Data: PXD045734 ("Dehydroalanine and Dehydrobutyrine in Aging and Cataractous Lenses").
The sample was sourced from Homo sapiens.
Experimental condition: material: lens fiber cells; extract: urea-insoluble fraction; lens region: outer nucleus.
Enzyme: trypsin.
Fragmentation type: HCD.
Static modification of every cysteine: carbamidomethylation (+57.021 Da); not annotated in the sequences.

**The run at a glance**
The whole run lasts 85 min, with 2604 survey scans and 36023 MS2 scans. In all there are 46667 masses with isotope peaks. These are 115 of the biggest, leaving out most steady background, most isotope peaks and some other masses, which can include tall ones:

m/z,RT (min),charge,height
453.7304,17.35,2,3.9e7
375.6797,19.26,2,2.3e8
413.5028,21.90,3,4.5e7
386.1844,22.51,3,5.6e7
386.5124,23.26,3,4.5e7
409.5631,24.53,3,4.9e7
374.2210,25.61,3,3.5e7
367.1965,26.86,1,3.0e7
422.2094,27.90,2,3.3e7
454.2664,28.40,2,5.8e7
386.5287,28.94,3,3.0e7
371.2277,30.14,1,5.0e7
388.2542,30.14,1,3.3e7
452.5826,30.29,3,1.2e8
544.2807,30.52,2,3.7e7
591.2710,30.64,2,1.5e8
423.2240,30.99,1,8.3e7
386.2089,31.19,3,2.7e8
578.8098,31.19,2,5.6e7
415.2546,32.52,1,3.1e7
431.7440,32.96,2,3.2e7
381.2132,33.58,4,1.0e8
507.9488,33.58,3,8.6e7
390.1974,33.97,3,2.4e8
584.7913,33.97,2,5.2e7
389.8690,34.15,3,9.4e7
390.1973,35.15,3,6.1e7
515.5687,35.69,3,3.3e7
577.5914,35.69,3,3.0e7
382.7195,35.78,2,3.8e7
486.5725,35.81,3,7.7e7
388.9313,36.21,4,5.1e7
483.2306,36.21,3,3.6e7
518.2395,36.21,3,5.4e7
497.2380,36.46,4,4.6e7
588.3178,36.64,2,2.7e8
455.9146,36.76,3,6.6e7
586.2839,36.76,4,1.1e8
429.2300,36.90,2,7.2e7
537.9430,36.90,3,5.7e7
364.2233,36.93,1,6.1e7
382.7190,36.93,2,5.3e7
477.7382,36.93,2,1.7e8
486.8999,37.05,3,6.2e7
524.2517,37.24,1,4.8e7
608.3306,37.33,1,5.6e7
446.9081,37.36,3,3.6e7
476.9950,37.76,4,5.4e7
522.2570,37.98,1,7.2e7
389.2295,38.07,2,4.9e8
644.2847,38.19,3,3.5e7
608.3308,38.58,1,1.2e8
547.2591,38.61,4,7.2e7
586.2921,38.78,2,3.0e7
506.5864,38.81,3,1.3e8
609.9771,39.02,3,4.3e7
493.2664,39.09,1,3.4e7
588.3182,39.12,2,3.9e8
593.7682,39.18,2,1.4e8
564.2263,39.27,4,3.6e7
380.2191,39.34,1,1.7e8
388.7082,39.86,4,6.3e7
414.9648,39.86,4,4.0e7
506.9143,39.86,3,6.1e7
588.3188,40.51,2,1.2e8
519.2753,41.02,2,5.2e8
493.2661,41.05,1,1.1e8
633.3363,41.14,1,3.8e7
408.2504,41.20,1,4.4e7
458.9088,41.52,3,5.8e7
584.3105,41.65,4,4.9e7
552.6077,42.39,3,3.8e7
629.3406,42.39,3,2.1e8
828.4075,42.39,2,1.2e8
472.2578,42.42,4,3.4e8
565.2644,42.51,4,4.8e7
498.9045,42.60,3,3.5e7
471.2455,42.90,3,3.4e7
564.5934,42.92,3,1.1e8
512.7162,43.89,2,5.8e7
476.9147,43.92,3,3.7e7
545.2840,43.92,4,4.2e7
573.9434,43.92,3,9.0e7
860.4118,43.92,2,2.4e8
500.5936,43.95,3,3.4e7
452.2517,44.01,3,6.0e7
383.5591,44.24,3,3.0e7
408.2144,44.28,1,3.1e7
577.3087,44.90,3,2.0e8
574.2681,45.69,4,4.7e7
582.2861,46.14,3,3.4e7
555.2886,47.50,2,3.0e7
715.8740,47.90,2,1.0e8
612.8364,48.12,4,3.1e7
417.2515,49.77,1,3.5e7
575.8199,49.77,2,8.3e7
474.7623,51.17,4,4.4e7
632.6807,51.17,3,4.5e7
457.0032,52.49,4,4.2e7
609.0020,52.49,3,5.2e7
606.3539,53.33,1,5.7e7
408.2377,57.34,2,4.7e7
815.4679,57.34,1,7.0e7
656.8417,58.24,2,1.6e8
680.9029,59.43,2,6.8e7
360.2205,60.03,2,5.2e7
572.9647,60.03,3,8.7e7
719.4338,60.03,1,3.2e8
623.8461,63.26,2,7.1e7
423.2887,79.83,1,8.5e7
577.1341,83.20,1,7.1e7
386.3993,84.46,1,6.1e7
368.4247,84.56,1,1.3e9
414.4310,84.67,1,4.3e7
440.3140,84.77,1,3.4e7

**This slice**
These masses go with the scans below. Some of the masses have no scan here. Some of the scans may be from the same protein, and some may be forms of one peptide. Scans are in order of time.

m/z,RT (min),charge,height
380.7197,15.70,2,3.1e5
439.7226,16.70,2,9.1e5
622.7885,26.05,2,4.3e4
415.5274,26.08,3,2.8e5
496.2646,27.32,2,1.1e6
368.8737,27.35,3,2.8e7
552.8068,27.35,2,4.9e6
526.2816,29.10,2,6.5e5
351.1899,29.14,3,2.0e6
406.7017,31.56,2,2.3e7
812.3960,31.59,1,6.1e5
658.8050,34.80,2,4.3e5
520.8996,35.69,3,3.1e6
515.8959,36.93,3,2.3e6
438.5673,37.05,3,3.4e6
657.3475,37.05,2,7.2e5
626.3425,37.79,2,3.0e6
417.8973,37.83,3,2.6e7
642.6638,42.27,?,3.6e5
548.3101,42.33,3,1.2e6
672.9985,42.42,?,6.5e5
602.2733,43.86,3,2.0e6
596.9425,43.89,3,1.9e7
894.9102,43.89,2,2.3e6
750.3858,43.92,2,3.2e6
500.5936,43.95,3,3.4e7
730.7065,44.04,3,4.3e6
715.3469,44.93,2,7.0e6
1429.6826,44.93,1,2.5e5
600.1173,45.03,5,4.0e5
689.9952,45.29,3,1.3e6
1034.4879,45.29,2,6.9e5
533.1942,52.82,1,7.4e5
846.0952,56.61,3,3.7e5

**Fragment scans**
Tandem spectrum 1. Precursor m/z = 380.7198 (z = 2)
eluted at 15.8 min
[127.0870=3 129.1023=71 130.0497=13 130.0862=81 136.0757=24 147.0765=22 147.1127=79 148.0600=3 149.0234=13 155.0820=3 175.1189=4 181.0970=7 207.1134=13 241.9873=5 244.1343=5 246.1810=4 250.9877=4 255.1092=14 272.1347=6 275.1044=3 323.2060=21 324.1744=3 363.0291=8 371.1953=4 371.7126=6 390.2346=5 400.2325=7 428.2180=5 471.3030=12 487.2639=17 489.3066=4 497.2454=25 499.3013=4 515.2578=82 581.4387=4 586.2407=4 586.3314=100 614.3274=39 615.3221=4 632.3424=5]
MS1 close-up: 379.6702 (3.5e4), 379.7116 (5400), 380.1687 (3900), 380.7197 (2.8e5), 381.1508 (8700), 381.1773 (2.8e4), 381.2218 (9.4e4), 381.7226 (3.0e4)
Marked peaks: 129.1023 y1-H2O; 130.0862 y1-NH3; 147.1127 y1; 246.1810 y2; 255.1092 b2-NH3; 272.1347 b2; 323.2060 y6 2+; 371.7126 prec-H2O 2+; 390.2346 y4; 400.2325 internal RVGS; 487.2639 a5; 489.3066 y5; 497.2454 b5-H2O; 515.2578 b5; 586.3314 a6; 614.3274 b6
Candidates:
  DRVGSVK (near certain)
Protein: Beta-crystallin B1 (CRYBB1, P53674)

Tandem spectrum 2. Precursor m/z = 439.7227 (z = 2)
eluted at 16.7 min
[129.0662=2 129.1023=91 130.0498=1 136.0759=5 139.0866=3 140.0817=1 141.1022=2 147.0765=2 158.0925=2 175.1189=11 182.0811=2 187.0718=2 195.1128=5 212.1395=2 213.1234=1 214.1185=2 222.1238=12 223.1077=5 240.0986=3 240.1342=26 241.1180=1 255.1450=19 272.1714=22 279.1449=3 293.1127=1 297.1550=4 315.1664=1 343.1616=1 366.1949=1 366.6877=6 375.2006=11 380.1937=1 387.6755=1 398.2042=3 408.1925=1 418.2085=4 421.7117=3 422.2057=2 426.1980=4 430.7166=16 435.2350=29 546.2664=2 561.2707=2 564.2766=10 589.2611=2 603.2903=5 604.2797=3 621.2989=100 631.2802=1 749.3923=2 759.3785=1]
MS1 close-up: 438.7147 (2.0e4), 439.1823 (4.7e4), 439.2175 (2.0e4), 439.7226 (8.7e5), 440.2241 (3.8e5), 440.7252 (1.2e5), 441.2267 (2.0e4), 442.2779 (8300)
Marked peaks: 136.0759 immonium Y; 158.0925 y1-NH3; 175.1189 y1; 187.0718 internal GE; 240.1342 b2-H2O; 241.1180 b2-NH3; 255.1450 y2-NH3; 272.1714 y2; 293.1127 internal EY; 297.1550 b3-H2O; 315.1664 b3; 366.1949 y6-H2O 2+; 366.6877 y6-NH3 2+; 375.2006 y6 2+; 418.2085 y3-NH3; 426.1980 b4-H2O; 430.7166 prec-H2O 2+; 435.2350 y3; 546.2664 y4-H2O; 564.2766 y4; 589.2611 b5-H2O; 603.2903 y5-H2O; 621.2989 y5; 749.3923 y6
Candidates:
  EKGEYPR (near certain)
Protein: Beta-crystallin B1 (CRYBB1, P53674) (or a close relative)

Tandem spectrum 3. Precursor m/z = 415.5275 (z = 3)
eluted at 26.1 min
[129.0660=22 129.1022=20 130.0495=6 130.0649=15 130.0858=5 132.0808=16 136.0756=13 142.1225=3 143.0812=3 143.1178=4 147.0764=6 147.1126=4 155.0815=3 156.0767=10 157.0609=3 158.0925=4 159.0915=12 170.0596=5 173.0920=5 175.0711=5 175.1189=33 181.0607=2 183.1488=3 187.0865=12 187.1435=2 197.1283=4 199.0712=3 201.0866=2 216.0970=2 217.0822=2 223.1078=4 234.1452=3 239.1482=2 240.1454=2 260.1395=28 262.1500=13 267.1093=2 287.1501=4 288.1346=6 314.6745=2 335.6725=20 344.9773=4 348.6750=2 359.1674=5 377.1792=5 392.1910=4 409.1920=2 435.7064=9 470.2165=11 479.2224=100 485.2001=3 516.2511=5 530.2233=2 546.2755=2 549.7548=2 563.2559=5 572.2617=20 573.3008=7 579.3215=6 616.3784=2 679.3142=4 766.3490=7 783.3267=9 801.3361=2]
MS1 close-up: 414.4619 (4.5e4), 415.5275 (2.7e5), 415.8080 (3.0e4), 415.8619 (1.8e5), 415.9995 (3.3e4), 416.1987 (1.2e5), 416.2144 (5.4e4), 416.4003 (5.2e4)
Marked peaks: 136.0756 immonium Y; 147.0764 internal SS-CO; 157.0609 internal SS-H2O; 158.0925 y1-NH3; 159.0915 immonium W; 175.0711 internal SS; 175.1189 y1; 260.1395 a2; 288.1346 b2; 348.6750 y5 2+; 359.1674 y3-H2O; 377.1792 y3; 392.1910 y6 2+; 435.7064 y7 2+; 470.2165 y8-H2O 2+; 479.2224 y8 2+; 516.2511 y4-NH3; 563.2559 y9-H2O 2+; 572.2617 y9 2+; 679.3142 y5-NH3; 766.3490 y6-NH3
Candidates:
  TWSSSYRSDR (near certain)
Protein: Beta-crystallin B1 (CRYBB1, P53674)

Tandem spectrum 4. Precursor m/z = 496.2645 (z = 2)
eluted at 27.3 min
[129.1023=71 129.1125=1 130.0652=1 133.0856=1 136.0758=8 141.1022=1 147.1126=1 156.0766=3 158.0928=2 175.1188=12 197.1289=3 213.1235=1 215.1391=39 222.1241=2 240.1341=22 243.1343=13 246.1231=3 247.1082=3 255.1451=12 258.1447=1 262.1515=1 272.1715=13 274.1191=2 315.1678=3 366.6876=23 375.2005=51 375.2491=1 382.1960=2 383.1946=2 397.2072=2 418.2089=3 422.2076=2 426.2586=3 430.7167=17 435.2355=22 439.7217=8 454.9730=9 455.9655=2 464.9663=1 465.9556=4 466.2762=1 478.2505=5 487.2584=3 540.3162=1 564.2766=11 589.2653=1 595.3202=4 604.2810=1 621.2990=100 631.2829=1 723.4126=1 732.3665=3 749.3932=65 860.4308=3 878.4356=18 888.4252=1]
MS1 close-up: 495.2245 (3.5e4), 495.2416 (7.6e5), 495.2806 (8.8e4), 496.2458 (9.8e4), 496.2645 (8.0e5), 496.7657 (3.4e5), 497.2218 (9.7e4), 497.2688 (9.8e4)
Compared with scan 2, the neutral mass is about 113.08 Da heavier. The peaks in common include that scan's y1, y2, y3, y4, y5, y6 and y6 2+.
Marked peaks: 129.1125 immonium R; 136.0758 immonium Y; 158.0928 y1-NH3; 175.1188 y1; 215.1391 a2; 240.1341 internal EK-H2O; 243.1343 b2; 255.1451 y2-NH3; 258.1447 internal EK; 272.1715 y2; 315.1678 internal EKG; 366.6876 y6-NH3 2+; 375.2005 y6 2+; 418.2089 y3-NH3; 430.7167 y7-H2O 2+; 435.2355 y3; 439.7217 y7 2+; 487.2584 prec-H2O 2+; 564.2766 y4; 621.2990 y5; 732.3665 y6-NH3; 749.3932 y6; 860.4308 y7-H2O; 878.4356 y7
Candidates:
  LEKGEYPR (near certain)
Protein: Beta-crystallin B1 (CRYBB1, P53674)

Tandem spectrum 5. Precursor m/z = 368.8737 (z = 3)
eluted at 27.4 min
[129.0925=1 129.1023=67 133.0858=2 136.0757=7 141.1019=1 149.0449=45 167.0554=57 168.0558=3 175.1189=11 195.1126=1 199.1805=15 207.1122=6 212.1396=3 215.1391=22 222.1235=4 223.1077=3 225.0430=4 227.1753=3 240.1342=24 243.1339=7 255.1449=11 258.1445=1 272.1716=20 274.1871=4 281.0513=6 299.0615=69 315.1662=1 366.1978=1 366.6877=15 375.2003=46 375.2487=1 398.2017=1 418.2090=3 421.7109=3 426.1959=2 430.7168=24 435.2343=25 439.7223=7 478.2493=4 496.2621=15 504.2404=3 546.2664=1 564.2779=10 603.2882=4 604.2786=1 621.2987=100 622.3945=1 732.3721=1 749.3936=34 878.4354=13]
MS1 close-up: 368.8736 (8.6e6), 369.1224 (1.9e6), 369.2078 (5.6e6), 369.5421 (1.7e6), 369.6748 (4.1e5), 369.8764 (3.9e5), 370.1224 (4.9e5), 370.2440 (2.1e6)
Relative to scan 4, the neutral mass is about 113.08 Da heavier. The two peak together, so the shorter may have broken off the longer in the ion source. The peaks in common include that scan's y2, y3, y4, y5, y6, y6 2+, y7 and y7 2+.
Marked peaks: 136.0757 immonium Y; 175.1189 y1; 199.1805 a2; 215.1391 internal LE-CO; 227.1753 b2; 240.1342 internal EK-H2O; 243.1339 internal LE; 255.1449 y2-NH3; 258.1445 internal EK; 272.1716 y2; 315.1662 internal EKG; 366.1978 y6-H2O 2+; 366.6877 y6-NH3 2+; 375.2003 y6 2+; 418.2090 y3-NH3; 430.7168 y7-H2O 2+; 435.2343 y3; 439.7223 y7 2+; 496.2621 y8 2+; 546.2664 y4-H2O; 564.2779 y4; 603.2882 y5-H2O; 621.2987 y5; 732.3721 y6-NH3; 749.3936 y6; 878.4354 y7
Candidates:
  ILEKGEYPR (near certain)
Protein: Beta-crystallin B1 (CRYBB1, P53674)

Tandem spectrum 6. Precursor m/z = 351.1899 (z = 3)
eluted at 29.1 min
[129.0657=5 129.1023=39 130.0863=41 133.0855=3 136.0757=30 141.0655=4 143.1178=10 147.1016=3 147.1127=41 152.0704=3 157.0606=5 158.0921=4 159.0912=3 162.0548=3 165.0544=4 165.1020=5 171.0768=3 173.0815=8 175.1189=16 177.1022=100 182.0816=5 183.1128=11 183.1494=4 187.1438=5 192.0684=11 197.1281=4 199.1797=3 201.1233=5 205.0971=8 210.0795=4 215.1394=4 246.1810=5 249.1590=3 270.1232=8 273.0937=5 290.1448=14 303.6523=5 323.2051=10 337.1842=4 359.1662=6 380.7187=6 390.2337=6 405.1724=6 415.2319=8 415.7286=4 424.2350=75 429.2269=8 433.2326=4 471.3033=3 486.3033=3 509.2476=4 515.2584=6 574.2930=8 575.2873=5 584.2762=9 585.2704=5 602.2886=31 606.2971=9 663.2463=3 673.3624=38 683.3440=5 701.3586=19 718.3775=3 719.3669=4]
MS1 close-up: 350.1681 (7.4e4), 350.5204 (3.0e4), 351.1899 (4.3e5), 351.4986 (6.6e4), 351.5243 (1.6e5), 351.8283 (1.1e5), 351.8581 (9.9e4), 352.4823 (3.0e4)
Against scan 1, the neutral mass is about 291.12 Da heavier. Shared peaks include scan 1's y1, y2, y4 and y6 2+.
Marked peaks: 129.1023 y1-H2O; 130.0863 y1-NH3; 147.1127 y1; 177.1022 a2; 205.0971 b2; 246.1810 y2; 323.2051 y6 2+; 359.1662 internal SDR; 380.7187 y7 2+; 390.2337 y4; 415.2319 y8-H2O 2+; 424.2350 y8 2+
Candidates:
  GFSDRVGSVK (near certain)
Protein: Beta-crystallin B1 (CRYBB1, P53674)

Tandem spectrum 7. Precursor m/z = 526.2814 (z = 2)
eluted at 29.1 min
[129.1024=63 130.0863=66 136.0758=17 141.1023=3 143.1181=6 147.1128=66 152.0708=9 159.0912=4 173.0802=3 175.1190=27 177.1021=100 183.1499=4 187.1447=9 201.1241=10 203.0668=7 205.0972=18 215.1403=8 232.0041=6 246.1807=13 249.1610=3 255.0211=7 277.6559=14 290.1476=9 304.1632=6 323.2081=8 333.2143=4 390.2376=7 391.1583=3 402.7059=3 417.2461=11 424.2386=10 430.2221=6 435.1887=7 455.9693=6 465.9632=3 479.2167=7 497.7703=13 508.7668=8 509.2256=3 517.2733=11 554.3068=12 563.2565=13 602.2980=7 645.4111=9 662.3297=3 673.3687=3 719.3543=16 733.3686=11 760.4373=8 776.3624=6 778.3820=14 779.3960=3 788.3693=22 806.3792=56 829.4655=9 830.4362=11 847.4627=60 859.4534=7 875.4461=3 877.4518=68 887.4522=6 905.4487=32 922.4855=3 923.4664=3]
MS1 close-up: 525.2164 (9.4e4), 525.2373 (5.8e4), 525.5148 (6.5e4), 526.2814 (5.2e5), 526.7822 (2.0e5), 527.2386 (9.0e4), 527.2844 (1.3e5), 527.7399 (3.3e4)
Same neutral mass as scan 6, in a different charge state and at about the same time. Shared peaks include that scan's b2, y1, y2, y4, y6 2+ and y8 2+.
Marked peaks: 129.1024 y1-H2O; 130.0863 y1-NH3; 147.1128 y1; 177.1021 a2; 203.0668 internal SD; 205.0972 b2; 246.1807 y2; 323.2081 y6 2+; 333.2143 y3; 390.2376 y4; 424.2386 y8 2+; 497.7703 y9 2+; 517.2733 prec-H2O 2+; 563.2565 b5; 645.4111 y6; 662.3297 b6; 719.3543 b7; 760.4373 y7; 778.3820 a8; 788.3693 b8-H2O; 806.3792 b8; 829.4655 y8-H2O; 830.4362 y8-NH3; 847.4627 y8; 877.4518 a9; 887.4522 b9-H2O; 905.4487 b9
Candidates:
  GFSDRVGSVK (near certain)
Protein: Beta-crystallin B1 (CRYBB1, P53674)

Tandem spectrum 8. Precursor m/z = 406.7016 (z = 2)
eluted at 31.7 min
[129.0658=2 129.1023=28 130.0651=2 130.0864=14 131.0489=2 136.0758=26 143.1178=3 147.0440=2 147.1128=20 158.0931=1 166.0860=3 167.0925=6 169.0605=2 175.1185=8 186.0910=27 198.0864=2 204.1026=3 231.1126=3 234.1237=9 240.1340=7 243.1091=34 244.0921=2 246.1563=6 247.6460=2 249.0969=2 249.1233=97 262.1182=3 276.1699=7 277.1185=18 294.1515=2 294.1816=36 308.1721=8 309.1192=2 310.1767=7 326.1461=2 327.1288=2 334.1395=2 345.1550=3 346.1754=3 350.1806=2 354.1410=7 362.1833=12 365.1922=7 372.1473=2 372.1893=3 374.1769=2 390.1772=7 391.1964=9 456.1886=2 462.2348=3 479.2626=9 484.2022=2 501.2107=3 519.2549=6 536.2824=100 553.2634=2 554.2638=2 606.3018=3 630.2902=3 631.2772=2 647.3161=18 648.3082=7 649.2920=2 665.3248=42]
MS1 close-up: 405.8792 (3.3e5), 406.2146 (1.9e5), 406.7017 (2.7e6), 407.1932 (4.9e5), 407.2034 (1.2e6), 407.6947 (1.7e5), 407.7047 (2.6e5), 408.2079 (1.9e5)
Marked peaks: 129.0658 internal GA; 129.1023 y1-H2O; 130.0864 y1-NH3; 147.1128 y1; 234.1237 internal NF-CO; 240.1340 y4 2+; 243.1091 internal GAN; 249.1233 a2; 262.1182 internal NF; 276.1699 y2-H2O; 277.1185 b2; 294.1816 y2; 334.1395 b3; 390.1772 internal GANF; 391.1964 y3-NH3; 462.2348 y4-NH3; 479.2626 y4; 501.2107 b5-H2O; 519.2549 y5-NH3; 536.2824 y5; 647.3161 y6-H2O; 665.3248 y6
Candidates:
  FEGANFK (near certain)
Protein: Beta-crystallin B1 (CRYBB1, P53674)

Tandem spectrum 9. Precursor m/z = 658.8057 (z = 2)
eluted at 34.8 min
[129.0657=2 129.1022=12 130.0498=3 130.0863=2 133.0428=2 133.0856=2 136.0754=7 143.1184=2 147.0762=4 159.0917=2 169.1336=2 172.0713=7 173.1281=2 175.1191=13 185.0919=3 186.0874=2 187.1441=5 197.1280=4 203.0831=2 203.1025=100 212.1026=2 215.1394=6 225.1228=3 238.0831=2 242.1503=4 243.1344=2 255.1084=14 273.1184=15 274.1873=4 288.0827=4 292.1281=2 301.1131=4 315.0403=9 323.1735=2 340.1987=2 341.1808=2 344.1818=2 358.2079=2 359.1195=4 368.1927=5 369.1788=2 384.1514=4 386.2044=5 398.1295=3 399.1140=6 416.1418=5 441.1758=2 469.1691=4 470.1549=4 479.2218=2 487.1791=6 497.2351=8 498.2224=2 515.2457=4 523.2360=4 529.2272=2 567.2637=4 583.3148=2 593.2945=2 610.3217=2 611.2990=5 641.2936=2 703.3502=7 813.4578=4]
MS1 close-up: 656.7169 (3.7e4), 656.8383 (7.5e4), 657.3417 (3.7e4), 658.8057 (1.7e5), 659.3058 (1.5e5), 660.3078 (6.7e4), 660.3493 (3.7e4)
Marked peaks: 172.0713 b2; 185.0919 y2-H2O; 186.0874 internal QG; 187.1441 internal TI-CO; 197.1280 internal TI-H2O; 203.1025 y2; 215.1394 internal TI; 225.1228 internal IE-H2O; 242.1503 internal IQ; 243.1344 internal IE; 255.1084 b3-H2O; 273.1184 b3; 288.0827 internal GDD; 301.1131 internal QGD; 344.1818 internal TIE; 358.2079 a4; 359.1195 internal GDDA; 368.1927 b4-H2O; 369.1788 b4-NH3; 386.2044 b4; 416.1418 internal QGDD; 497.2351 b5-H2O; 498.2224 b5-NH3; 515.2457 b5; 610.3217 b6-H2O; 611.2990 b6-NH3
Candidates:
  GNTIEIQGDDAPS (likely)
Protein: Beta-crystallin B1 (CRYBB1, P53674), if the peptide is right

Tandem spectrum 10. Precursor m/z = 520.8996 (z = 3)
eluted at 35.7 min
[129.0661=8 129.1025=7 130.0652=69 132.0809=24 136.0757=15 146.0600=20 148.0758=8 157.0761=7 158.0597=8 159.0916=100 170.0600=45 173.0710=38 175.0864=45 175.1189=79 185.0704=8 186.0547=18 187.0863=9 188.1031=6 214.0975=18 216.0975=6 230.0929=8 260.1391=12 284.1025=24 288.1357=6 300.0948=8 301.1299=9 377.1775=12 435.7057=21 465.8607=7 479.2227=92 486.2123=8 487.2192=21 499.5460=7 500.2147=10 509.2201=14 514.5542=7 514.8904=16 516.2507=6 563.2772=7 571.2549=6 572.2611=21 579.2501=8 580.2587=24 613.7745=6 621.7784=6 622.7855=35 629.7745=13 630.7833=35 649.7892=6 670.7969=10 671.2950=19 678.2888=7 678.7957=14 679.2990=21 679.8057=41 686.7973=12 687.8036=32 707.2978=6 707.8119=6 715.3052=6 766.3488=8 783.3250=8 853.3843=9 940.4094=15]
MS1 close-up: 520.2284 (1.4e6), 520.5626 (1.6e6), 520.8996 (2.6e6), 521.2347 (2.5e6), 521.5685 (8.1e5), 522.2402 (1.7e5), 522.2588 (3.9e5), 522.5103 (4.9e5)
Relative to scan 3, this peptide measures about 316.12 Da heavier. The peaks in common include that scan's y1, y3, y7 2+ and y8 2+.
Marked peaks: 136.0757 immonium Y; 159.0916 immonium W; 175.1189 y1; 188.1031 internal NT-CO; 216.0975 internal NT; 284.1025 b2-NH3; 301.1299 b2; 377.1775 y3; 435.7057 y7 2+; 479.2227 y8 2+; 514.8904 prec-H2O 3+; 516.2507 y4-NH3; 571.2549 y9-H2O 2+; 580.2587 y9 2+; 621.7784 y10-H2O 2+; 630.7833 y10 2+; 678.7957 y11-H2O 2+; 679.2990 y11-H2O 2+ isotope; 687.8036 y11 2+; 766.3488 y6-NH3; 853.3843 y7-NH3; 940.4094 y8-NH3
Candidates:
  WNTW[Oxidation]SSSYRSDR (likely)
Protein: Beta-crystallin B1 (CRYBB1, P53674), if the peptide is right

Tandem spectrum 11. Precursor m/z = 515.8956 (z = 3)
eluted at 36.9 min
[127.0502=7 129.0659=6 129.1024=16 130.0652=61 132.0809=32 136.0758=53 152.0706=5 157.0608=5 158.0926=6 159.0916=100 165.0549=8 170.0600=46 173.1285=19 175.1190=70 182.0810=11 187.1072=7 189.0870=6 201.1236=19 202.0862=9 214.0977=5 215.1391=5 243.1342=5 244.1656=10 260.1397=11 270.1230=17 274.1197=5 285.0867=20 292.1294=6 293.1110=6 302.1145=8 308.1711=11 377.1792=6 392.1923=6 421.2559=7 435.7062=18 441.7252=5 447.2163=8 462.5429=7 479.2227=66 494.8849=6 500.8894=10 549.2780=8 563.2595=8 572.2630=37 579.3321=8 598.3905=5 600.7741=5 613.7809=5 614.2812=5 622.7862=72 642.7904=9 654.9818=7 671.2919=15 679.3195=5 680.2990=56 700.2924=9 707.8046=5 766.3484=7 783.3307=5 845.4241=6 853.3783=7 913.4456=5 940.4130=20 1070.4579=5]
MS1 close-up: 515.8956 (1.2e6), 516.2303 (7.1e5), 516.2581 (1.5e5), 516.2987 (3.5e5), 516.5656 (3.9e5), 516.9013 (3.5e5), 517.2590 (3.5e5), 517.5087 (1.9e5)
Relative to scan 3, this peptide measures about 301.10 Da heavier. Shared peaks include that scan's y1, y3, y6 2+, y7 2+, y8 2+ and y9 2+.
Marked peaks: 136.0758 immonium Y; 158.0926 y1-NH3; 159.0916 immonium W; 175.1190 y1; 274.1197 a2; 285.0867 b2-NH3; 302.1145 b2; 377.1792 y3; 392.1923 y6 2+; 435.7062 y7 2+; 479.2227 y8 2+; 563.2595 y9-H2O 2+; 572.2630 y9 2+; 613.7809 y10-H2O 2+; 614.2812 y10-H2O 2+ isotope; 622.7862 y10 2+; 671.2919 y11-H2O 2+; 679.3195 y5-NH3; 680.2990 y11 2+; 766.3484 y6-NH3; 853.3783 y7-NH3; 940.4130 y8-NH3
Candidates:
  WN[Deamidated]TWSSSYRSDR (near certain)
Protein: Beta-crystallin B1 (CRYBB1, P53674)

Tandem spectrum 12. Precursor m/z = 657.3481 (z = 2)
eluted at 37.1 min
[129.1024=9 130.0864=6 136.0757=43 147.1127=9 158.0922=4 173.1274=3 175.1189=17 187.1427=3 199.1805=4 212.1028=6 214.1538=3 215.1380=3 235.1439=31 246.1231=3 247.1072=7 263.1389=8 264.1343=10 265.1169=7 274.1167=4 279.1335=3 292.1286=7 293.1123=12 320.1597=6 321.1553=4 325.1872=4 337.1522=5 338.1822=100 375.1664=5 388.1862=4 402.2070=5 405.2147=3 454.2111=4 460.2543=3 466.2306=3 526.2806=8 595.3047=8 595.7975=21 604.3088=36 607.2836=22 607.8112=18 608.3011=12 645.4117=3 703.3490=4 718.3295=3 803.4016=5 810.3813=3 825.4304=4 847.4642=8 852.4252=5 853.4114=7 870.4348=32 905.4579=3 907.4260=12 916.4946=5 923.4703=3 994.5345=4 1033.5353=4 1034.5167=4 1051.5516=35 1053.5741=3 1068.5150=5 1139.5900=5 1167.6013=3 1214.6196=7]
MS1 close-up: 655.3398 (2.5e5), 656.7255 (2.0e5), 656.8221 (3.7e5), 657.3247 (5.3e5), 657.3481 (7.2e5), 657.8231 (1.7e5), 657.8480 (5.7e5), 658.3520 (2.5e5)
Compared with scan 7, the neutral mass is about 262.13 Da heavier. Recurring here: scan 7's y1, y6 and y8. Shifted by that mass: scan 7's b8 to 1068.5150 (b10 here).
Marked peaks: 129.1024 y1-H2O; 130.0864 y1-NH3; 136.0757 immonium Y; 147.1127 y1; 235.1439 a2; 263.1389 b2; 274.1167 internal GFS-H2O; 292.1286 internal GFS; 320.1597 b3; 526.2806 y10 2+; 607.8112 y11 2+; 645.4117 y6; 847.4642 y8; 907.4260 b8-NH3; 994.5345 y9; 1033.5353 y10-H2O; 1034.5167 y10-NH3; 1051.5516 y10; 1068.5150 b10; 1214.6196 y11
Candidates:
  VYGFSDRVGSVK (near certain)
Protein: Beta-crystallin B1 (CRYBB1, P53674)

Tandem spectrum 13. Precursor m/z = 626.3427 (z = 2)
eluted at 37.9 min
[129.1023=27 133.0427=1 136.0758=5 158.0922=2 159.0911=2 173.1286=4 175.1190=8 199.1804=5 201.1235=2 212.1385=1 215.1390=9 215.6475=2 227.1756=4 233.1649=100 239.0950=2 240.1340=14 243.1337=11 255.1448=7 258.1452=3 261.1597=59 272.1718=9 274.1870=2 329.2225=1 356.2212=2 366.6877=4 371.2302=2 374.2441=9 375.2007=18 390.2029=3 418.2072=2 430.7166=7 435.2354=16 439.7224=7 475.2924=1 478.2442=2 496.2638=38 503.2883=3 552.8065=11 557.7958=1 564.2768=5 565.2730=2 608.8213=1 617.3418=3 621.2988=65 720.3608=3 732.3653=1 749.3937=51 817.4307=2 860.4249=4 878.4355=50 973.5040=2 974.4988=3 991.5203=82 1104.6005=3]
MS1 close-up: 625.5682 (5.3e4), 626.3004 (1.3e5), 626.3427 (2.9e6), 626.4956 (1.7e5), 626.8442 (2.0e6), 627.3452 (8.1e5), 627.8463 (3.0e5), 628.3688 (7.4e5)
Compared with scan 5, the neutral mass is about 147.07 Da heavier. The peaks in common include scan 5's y3, y4, y5, y6, y6 2+, y7, y7 2+ and y8 2+. Shifted by that mass: scan 5's b2 to 374.2441 (b3 here).
Marked peaks: 136.0758 immonium Y; 158.0922 y1-NH3; 175.1190 y1; 199.1804 internal IL-CO; 215.1390 internal LE-CO; 227.1756 internal IL; 233.1649 a2; 240.1340 internal EK-H2O; 243.1337 internal LE; 255.1448 y2-NH3; 258.1452 internal EK; 261.1597 b2; 272.1718 y2; 366.6877 y6-NH3 2+; 371.2302 internal LEK; 374.2441 b3; 375.2007 y6 2+; 418.2072 y3-NH3; 430.7166 y7-H2O 2+; 435.2354 y3; 439.7224 y7 2+; 475.2924 a4; 496.2638 y8 2+; 503.2883 b4; 552.8065 y9 2+; 564.2768 y4; 621.2988 y5; 732.3653 y6-NH3; 749.3937 y6; 860.4249 y7-H2O; 878.4355 y7; 973.5040 y8-H2O; 974.4988 y8-NH3; 991.5203 y8; 1104.6005 y9
Candidates:
  FILEKGEYPR (near certain)
Protein: Beta-crystallin B1 (CRYBB1, P53674)

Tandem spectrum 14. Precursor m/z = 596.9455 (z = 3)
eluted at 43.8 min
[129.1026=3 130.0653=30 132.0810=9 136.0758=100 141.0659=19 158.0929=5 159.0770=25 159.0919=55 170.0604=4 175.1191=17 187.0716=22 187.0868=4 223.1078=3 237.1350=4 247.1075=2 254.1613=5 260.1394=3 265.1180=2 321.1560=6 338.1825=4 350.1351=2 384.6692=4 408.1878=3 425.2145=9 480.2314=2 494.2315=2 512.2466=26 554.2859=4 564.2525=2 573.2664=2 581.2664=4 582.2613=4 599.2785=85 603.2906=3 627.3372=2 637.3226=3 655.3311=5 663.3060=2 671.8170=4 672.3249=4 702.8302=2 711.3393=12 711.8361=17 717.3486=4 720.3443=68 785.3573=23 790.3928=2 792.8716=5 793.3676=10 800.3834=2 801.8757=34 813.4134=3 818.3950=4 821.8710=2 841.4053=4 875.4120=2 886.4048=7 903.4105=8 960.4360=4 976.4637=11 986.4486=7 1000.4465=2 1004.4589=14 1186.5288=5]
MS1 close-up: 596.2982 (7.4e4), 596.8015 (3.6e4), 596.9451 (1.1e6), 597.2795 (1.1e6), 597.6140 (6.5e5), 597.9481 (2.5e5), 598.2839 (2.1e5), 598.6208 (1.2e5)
Marked peaks: 136.0758 immonium Y; 158.0929 y1-NH3; 159.0770 a2; 159.0919 immonium W; 175.1191 y1; 187.0716 b2; 254.1613 internal PR; 321.1560 y2-NH3; 338.1825 y2; 350.1351 b3; 384.6692 y6-NH3 2+; 408.1878 y3-NH3; 425.2145 y3; 494.2315 y4-H2O; 512.2466 y4; 554.2859 internal PRWN; 581.2664 y5-H2O; 599.2785 y5; 603.2906 b5; 655.3311 internal PRWNT; 663.3060 y10-NH3 2+; 671.8170 y10 2+; 672.3249 y10 2+ isotope; 711.3393 y11-H2O 2+; 711.8361 y11-NH3 2+; 720.3443 y11 2+; 785.3573 y6; 792.8716 y12-H2O 2+; 793.3676 y12-NH3 2+; 801.8757 y12 2+; 841.4053 internal PRWNTW; 875.4120 a7; 886.4048 y7; 903.4105 b7; 976.4637 a8; 986.4486 b8-H2O; 1000.4465 y8; 1004.4589 b8; 1186.5288 y9
Candidates:
  GEYPRWNTWSSSYR (near certain)
Protein: Beta-crystallin B1 (CRYBB1, P53674)

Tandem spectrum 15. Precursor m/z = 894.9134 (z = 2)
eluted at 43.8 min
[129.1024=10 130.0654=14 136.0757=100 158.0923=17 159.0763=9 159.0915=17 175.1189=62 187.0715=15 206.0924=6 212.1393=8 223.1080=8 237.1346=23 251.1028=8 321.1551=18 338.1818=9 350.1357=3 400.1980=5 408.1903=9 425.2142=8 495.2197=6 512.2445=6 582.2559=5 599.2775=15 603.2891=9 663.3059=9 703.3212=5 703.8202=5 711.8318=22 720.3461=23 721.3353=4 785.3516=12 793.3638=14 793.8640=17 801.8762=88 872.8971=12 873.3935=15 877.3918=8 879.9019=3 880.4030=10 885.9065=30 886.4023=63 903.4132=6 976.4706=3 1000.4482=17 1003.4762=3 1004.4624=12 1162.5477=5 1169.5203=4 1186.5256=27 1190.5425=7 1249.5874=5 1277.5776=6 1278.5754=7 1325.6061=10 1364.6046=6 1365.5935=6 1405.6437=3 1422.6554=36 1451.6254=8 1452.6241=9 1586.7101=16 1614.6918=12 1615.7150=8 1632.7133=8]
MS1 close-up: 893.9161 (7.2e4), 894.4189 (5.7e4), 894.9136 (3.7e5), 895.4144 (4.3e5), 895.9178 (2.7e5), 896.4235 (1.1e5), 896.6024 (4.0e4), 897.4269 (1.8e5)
The same neutral mass as scan 14, in a different charge state and at about the same time. Recurring here: scan 14's y4, y5, y6, y7, y8, y9, y11 2+ and y12 2+.
Marked peaks: 136.0757 immonium Y; 158.0923 y1-NH3; 159.0763 a2; 159.0915 immonium W; 175.1189 y1; 187.0715 b2; 223.1080 internal SY-CO; 251.1028 internal SY; 321.1551 y2-NH3; 338.1818 y2; 350.1357 b3; 408.1903 y3-NH3; 425.2142 y3; 495.2197 y4-NH3; 512.2445 y4; 582.2559 y5-NH3; 599.2775 y5; 603.2891 b5; 663.3059 y10-NH3 2+; 711.8318 y11-NH3 2+; 720.3461 y11 2+; 785.3516 y6; 793.3638 y12-NH3 2+; 793.8640 y12-NH3 2+ isotope; 801.8762 y12 2+; 885.9065 prec-H2O 2+; 886.4023 y7; 903.4132 b7; 1000.4482 y8; 1004.4624 b8; 1162.5477 a9; 1186.5256 y9; 1190.5425 b9; 1277.5776 b10; 1278.5754 b10 isotope; 1325.6061 y10-NH3; 1364.6046 b11; 1422.6554 y11-NH3; 1451.6254 b12; 1452.6241 b12 isotope; 1586.7101 a13; 1614.6918 b13
Candidates:
  GEYPRWNTWSSSYR (near certain)
Protein: Beta-crystallin B1 (CRYBB1, P53674)

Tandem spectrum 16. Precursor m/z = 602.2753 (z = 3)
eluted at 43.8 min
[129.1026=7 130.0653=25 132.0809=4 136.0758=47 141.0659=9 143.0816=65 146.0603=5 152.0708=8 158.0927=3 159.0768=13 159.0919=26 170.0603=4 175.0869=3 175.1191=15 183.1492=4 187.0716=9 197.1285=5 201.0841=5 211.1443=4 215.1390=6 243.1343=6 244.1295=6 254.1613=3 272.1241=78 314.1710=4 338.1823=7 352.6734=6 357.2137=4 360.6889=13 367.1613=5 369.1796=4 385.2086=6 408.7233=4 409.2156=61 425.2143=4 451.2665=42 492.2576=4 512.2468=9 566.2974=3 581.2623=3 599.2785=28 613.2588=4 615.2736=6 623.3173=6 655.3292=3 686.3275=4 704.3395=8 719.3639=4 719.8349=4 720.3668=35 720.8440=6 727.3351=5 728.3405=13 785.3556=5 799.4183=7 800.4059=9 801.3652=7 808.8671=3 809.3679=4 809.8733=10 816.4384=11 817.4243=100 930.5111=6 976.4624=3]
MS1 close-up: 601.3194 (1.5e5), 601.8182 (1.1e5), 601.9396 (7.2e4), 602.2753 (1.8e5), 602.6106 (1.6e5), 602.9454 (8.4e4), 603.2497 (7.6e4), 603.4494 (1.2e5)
Marked peaks: 136.0758 immonium Y; 158.0927 y1-NH3; 159.0768 a2; 159.0919 immonium W; 175.1191 y1; 187.0716 b2; 338.1823 y2; 425.2143 y3; 512.2468 y4; 581.2623 y5-H2O; 599.2785 y5; 719.8349 y11-NH3 2+; 728.3405 y11 2+; 785.3556 y6; 801.3652 y12-NH3 2+; 809.8733 y12 2+
Candidates:
  GEYP[Oxidation]RWNTWSSSYR (long shot)
  GEYPRW[Oxidation]NTWSSSYR (long shot)
  GEYPRWNTW[Oxidation]SSSYR (long shot)
Same sequence; the site is what is uncertain.
Protein: Beta-crystallin B1 (CRYBB1, P53674), if the peptide is right

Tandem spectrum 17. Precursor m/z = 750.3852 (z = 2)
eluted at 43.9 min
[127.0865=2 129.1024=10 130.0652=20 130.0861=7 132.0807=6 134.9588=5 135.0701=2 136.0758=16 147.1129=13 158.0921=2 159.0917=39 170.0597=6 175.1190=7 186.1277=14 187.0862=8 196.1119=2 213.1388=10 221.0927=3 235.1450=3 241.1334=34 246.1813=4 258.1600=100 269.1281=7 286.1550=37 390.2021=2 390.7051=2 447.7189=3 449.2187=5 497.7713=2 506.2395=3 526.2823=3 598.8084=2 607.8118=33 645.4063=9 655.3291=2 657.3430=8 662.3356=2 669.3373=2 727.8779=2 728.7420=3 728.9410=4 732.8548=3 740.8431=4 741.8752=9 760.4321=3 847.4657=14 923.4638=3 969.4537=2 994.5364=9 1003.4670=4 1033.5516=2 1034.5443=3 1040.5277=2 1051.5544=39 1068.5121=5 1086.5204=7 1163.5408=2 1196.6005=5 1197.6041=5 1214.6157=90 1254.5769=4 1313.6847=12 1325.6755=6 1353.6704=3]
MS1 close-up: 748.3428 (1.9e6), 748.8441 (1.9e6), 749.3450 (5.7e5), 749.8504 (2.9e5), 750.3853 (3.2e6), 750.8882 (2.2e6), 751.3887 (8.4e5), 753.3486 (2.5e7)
Relative to scan 12, the neutral mass is about 186.07 Da heavier. Recurring here: that scan's y1, y6, y8, y9, y10, y10 2+, y11 and y11 2+. Moved by the same mass: that scan's b2 to 449.2187 (b3 here), b3 to 506.2395 (b4 here).
Marked peaks: 129.1024 y1-H2O; 130.0861 y1-NH3; 136.0758 immonium Y; 147.1129 y1; 159.0917 immonium W; 221.0927 internal YG; 246.1813 y2; 258.1600 a2; 286.1550 b2; 449.2187 b3; 497.7713 y9 2+; 506.2395 b4; 526.2823 y10 2+; 598.8084 y11-H2O 2+; 607.8118 y11 2+; 645.4063 y6; 657.3430 y12 2+; 741.8752 prec-NH3 2+; 760.4321 y7; 847.4657 y8; 994.5364 y9; 1033.5516 y10-H2O; 1051.5544 y10; 1196.6005 y11-H2O; 1197.6041 y11-H2O isotope; 1214.6157 y11; 1313.6847 y12; 1353.6704 b12
Candidates:
  WVYGFSDRVGSVK (near certain)
Protein: Beta-crystallin B1 (CRYBB1, P53674)

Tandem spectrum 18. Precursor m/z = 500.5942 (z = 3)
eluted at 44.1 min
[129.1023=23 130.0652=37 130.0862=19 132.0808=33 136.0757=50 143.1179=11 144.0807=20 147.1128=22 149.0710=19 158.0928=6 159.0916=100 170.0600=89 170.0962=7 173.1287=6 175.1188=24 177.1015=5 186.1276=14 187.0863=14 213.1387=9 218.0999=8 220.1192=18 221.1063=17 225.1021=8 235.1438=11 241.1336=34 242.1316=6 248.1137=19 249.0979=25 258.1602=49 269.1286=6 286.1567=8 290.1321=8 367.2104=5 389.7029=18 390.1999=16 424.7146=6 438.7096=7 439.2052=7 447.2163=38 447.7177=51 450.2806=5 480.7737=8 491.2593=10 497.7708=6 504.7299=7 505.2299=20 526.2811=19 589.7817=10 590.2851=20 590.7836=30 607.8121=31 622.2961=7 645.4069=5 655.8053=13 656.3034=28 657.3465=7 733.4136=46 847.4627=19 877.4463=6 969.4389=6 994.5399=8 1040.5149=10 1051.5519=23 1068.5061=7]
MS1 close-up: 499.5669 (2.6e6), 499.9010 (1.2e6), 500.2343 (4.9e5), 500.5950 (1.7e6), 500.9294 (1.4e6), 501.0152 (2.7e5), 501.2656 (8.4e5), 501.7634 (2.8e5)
Same neutral mass as scan 17, in a different charge state and at about the same time. Recurring here: that scan's y6, y8, y9, y9 2+, y10, y10 2+, y11 2+ and y12 2+.
Marked peaks: 129.1023 y1-H2O; 130.0862 y1-NH3; 136.0757 immonium Y; 147.1128 y1; 159.0916 immonium W; 258.1602 a2; 286.1567 b2; 497.7708 y9 2+; 526.2811 y10 2+; 607.8121 y11 2+; 645.4069 y6; 657.3465 y12 2+; 847.4627 y8; 994.5399 y9; 1051.5519 y10
Candidates:
  WVYGFSDRVGSVK (near certain)
Protein: Beta-crystallin B1 (CRYBB1, P53674)

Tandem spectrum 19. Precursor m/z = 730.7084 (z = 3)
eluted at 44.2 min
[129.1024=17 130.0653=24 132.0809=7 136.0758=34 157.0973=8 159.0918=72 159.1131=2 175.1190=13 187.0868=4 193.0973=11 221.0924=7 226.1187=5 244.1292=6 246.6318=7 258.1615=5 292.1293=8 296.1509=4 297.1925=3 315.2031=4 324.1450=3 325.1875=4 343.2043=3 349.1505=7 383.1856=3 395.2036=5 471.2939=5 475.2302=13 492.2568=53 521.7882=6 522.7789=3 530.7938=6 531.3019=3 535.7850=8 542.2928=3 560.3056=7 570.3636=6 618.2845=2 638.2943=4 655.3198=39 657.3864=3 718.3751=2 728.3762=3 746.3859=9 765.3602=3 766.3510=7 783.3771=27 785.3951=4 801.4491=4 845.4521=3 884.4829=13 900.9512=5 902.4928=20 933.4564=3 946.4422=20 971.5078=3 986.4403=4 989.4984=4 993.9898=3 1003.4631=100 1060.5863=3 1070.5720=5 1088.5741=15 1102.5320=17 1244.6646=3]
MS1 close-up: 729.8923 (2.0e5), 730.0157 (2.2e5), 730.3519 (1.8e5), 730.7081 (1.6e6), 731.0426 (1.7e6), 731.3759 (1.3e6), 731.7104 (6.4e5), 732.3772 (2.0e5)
Marked peaks: 129.1024 a2; 136.0758 immonium Y; 157.0973 b2; 159.0918 immonium W; 175.1190 y1; 193.0973 internal GY-CO; 221.0924 internal GY; 226.1187 b3-H2O; 244.1292 b3; 246.6318 y4 2+; 292.1293 internal YQ; 297.1925 internal SVK-H2O; 315.2031 internal SVK; 325.1875 b4-H2O; 349.1505 internal GYQ; 395.2036 y3; 471.2939 b5; 475.2302 y4-NH3; 492.2568 y4; 535.7850 b11-H2O 2+; 570.3636 b6; 638.2943 y5-NH3; 655.3198 y5; 766.3510 y6-NH3; 783.3771 y6; 801.4491 b9; 884.4829 b10-H2O; 902.4928 b10; 946.4422 y7; 986.4403 y8-NH3; 1003.4631 y8; 1060.5863 a11; 1070.5720 b11-H2O; 1088.5741 b11; 1102.5320 y9; 1244.6646 b13
Candidates:
  VGSVKVSSGTWVGYQYPGYR (near certain)
Protein: Beta-crystallin B1 (CRYBB1, P53674)

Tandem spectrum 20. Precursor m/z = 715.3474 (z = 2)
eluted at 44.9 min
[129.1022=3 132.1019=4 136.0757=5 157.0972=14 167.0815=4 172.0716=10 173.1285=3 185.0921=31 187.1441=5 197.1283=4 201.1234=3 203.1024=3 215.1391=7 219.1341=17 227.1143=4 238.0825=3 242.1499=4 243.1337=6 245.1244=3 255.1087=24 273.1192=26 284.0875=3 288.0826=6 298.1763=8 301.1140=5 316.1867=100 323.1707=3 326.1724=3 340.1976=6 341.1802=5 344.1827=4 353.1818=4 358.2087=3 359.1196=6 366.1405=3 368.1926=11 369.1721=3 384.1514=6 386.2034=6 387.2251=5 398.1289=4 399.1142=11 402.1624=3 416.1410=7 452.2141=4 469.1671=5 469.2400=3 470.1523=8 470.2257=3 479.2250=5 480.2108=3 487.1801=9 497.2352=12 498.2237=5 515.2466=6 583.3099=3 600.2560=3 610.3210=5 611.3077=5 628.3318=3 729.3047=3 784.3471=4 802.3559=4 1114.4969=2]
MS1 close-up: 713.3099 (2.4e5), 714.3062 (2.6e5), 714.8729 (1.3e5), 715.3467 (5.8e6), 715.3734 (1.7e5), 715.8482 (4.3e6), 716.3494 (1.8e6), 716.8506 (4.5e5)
Marked peaks: 132.1019 y1; 157.0972 internal PS-CO; 167.0815 internal PS-H2O; 172.0716 b2; 185.0921 internal PS; 187.1441 internal TI-CO; 197.1283 internal TI-H2O; 201.1234 y2-H2O; 215.1391 internal TI; 219.1341 y2; 242.1499 internal IQ; 243.1337 internal IE; 245.1244 a3; 255.1087 b3-H2O; 273.1192 b3; 288.0826 internal GDD; 298.1763 y3-H2O; 301.1140 internal QGD; 316.1867 y3; 326.1724 internal TIE-H2O; 344.1827 internal TIE; 358.2087 a4; 359.1196 internal GDDA; 368.1926 b4-H2O; 386.2034 b4; 387.2251 y4; 416.1410 internal QGDD; 497.2352 b5-H2O; 498.2237 b5-NH3; 515.2466 b5; 610.3210 b6-H2O; 611.3077 b6-NH3; 628.3318 b6; 784.3471 y8-H2O; 802.3559 y8; 1114.4969 b11
Candidates:
  GNTIEIQGDDAPSL (near certain)
Protein: Beta-crystallin B1 (CRYBB1, P53674)

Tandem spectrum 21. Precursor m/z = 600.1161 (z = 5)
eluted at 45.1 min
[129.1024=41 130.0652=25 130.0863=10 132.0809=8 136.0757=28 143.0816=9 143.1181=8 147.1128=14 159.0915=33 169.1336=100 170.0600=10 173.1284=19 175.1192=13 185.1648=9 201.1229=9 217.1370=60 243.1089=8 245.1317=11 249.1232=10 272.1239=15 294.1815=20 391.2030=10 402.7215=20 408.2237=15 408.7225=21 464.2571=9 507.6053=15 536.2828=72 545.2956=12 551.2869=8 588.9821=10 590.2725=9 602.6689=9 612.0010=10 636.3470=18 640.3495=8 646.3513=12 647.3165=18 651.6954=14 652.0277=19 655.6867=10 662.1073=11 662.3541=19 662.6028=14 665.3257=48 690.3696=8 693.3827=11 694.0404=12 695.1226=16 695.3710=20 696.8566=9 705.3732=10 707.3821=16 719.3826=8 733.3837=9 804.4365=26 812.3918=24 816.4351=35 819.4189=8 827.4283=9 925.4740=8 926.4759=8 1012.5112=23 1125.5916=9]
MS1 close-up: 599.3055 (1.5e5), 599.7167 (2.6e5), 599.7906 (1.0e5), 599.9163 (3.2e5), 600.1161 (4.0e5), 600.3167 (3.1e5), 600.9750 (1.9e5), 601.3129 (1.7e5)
Marked peaks: 129.1024 y1-H2O; 130.0863 y1-NH3; 147.1128 y1; 217.1370 a2; 243.1089 internal GAN; 245.1317 b2; 294.1815 y2; 408.2237 y3; 464.2571 y12 3+; 536.2828 y5; 551.2869 y23 5+; 647.3165 y6-H2O; 665.3257 y6; 812.3918 y7; 925.4740 y8; 926.4759 y8 isotope; 1012.5112 y9; 1125.5916 y10
Candidates:
  LMSFRPIK[Carbamyl]M[Oxidation]DAQEHKISLFEGANFK (long shot)
  LMSFRPIKM[Oxidation]DAQEHK[Carbamyl]ISLFEGANFK (long shot)
Same sequence; the site is what is uncertain.
Protein: Beta-crystallin B1 (CRYBB1, P53674), if the peptide is right

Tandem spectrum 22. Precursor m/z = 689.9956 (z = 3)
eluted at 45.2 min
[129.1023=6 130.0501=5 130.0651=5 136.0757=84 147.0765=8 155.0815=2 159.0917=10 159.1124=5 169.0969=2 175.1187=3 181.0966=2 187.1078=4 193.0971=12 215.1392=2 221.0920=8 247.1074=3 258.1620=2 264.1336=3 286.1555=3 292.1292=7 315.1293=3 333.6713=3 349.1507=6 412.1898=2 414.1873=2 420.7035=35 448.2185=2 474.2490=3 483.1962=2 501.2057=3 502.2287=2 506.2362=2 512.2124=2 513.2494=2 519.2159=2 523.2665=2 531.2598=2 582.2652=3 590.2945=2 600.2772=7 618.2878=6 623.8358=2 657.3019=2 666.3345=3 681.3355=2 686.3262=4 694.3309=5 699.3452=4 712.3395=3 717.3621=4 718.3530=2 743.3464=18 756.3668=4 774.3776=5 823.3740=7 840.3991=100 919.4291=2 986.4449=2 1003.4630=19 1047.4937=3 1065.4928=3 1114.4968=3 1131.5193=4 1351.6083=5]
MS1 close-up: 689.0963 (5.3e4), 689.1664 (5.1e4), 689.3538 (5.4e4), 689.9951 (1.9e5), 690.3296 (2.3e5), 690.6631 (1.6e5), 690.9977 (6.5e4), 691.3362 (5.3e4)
Marked peaks: 130.0501 y1-NH3; 136.0757 immonium Y; 147.0765 y1; 155.0815 internal PG; 159.0917 immonium W; 159.1124 a2; 169.0969 b2-H2O; 187.1078 b2; 193.0971 internal GY-CO; 221.0920 internal GY; 258.1620 internal WV-CO; 286.1555 internal WV; 292.1292 y2-H2O; 349.1507 y3-H2O; 412.1898 y7-NH3 2+; 420.7035 y7 2+; 448.2185 internal VGYQ; 474.2490 internal PGYR; 506.2362 y4-NH3; 512.2124 internal GYQY; 523.2665 y4; 590.2945 a6; 600.2772 b6-H2O; 618.2878 b6; 686.3262 y5; 694.3309 internal PGYRGY; 699.3452 b7-H2O; 717.3621 b7; 743.3464 y6; 756.3668 b8-H2O; 774.3776 b8; 823.3740 y7-NH3; 840.3991 y7; 919.4291 b9-H2O; 986.4449 y8-NH3; 1003.4630 y8; 1047.4937 b10-H2O; 1065.4928 b10; 1114.4968 y9-NH3; 1131.5193 y9; 1351.6083 y11
Candidates:
  VSSGTWVGYQYPGYRGYQ (near certain)
Protein: Beta-crystallin B1 (CRYBB1, P53674)

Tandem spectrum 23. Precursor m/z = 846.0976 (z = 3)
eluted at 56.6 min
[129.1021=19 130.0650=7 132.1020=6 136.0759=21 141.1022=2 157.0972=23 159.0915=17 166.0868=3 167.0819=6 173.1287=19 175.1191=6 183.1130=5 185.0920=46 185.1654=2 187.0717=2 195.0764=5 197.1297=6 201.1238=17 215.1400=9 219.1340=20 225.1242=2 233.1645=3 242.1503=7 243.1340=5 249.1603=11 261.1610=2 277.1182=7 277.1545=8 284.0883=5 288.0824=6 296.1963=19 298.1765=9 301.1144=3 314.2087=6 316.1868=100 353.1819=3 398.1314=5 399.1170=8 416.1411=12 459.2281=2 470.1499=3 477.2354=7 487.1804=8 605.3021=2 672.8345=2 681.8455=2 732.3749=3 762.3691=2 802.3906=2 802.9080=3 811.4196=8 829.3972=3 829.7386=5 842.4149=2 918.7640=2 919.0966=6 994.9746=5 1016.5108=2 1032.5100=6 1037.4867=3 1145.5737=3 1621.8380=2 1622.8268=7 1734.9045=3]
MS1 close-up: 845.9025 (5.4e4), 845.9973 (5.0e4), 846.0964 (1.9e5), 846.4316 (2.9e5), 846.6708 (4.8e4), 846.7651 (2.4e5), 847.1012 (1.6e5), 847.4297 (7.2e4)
Relative to scan 20, the neutral mass is about 1106.59 Da heavier. The peaks in common include scan 20's y1, y2 and y3. Moved by the same mass: that scan's b5 to 1621.8380 (b15 here), b6 to 1734.9045 (b16 here).
Marked peaks: 132.1020 y1; 173.1287 a2; 183.1130 b2-H2O; 201.1238 b2; 219.1340 y2; 288.0824 internal GDD; 296.1963 b3-H2O; 298.1765 y3-H2O; 301.1144 internal QGD; 314.2087 b3; 316.1868 y3; 416.1411 internal QGDD; 477.2354 internal SLFE; 681.8455 b13-NH3 2+; 802.9080 b15-NH3 2+; 811.4196 b15 2+; 1621.8380 b15; 1734.9045 b16
Candidates:
  ISLFEGANFKGNTIEIQGDDAPSL (very likely)
Protein: Beta-crystallin B1 (CRYBB1, P53674)

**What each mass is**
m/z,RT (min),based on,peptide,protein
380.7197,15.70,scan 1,DRVGSVK,CRYBB1
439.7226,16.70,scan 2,EKGEYPR,CRYBB1 (or a close relative)
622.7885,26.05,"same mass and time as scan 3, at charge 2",TWSSSYRSDR,CRYBB1
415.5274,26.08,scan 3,TWSSSYRSDR,CRYBB1
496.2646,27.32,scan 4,LEKGEYPR,CRYBB1
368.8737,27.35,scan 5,ILEKGEYPR,CRYBB1
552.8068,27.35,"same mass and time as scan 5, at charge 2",ILEKGEYPR,CRYBB1
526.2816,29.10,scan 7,GFSDRVGSVK,CRYBB1
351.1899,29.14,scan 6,GFSDRVGSVK,CRYBB1
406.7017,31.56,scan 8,FEGANFK,CRYBB1
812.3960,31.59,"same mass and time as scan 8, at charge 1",FEGANFK,CRYBB1
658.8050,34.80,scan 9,GNTIEIQGDDAPS (uncertain),"CRYBB1, if the peptide is right"
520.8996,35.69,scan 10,WNTW[Oxidation]SSSYRSDR (uncertain),"CRYBB1, if the peptide is right"
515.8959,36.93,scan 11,WN[Deamidated]TWSSSYRSDR,CRYBB1
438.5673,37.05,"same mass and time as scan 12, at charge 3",VYGFSDRVGSVK,CRYBB1
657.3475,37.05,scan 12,VYGFSDRVGSVK,CRYBB1
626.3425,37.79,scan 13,FILEKGEYPR,CRYBB1
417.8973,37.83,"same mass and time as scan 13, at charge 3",FILEKGEYPR,CRYBB1
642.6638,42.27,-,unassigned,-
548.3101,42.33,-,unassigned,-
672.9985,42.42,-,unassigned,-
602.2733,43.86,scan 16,GEYP[Oxidation]RWNTWSSSYR (only a guess),"CRYBB1, if the peptide is right"
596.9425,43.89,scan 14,GEYPRWNTWSSSYR,CRYBB1
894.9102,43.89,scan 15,GEYPRWNTWSSSYR,CRYBB1
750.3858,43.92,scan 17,WVYGFSDRVGSVK,CRYBB1
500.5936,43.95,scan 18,WVYGFSDRVGSVK,CRYBB1
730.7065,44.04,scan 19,VGSVKVSSGTWVGYQYPGYR,CRYBB1
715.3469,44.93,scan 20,GNTIEIQGDDAPSL,CRYBB1
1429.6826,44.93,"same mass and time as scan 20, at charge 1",GNTIEIQGDDAPSL,CRYBB1
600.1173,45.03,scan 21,LMSFRPIK[Carbamyl]M[Oxidation]DAQEHKISLFEGANFK (only a guess),"CRYBB1, if the peptide is right"
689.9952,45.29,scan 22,VSSGTWVGYQYPGYRGYQ,CRYBB1
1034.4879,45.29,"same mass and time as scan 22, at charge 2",VSSGTWVGYQYPGYRGYQ,CRYBB1
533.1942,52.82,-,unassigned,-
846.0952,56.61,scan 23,ISLFEGANFKGNTIEIQGDDAPSL,CRYBB1

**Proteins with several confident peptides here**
- Scans 1, 2, 3, 4, 5, 6, 7, 8, 11, 12, 13, 14, 15, 17, 18, 19, 20, 22 and 23: 16 peptides of Beta-crystallin B1 (CRYBB1, P53674). These scans cover residues 114-135 and 151-205 of its 252 residues. 1 of the peptides could also come from a close relative. Scans 9, 10, 16 and 21 may belong here too.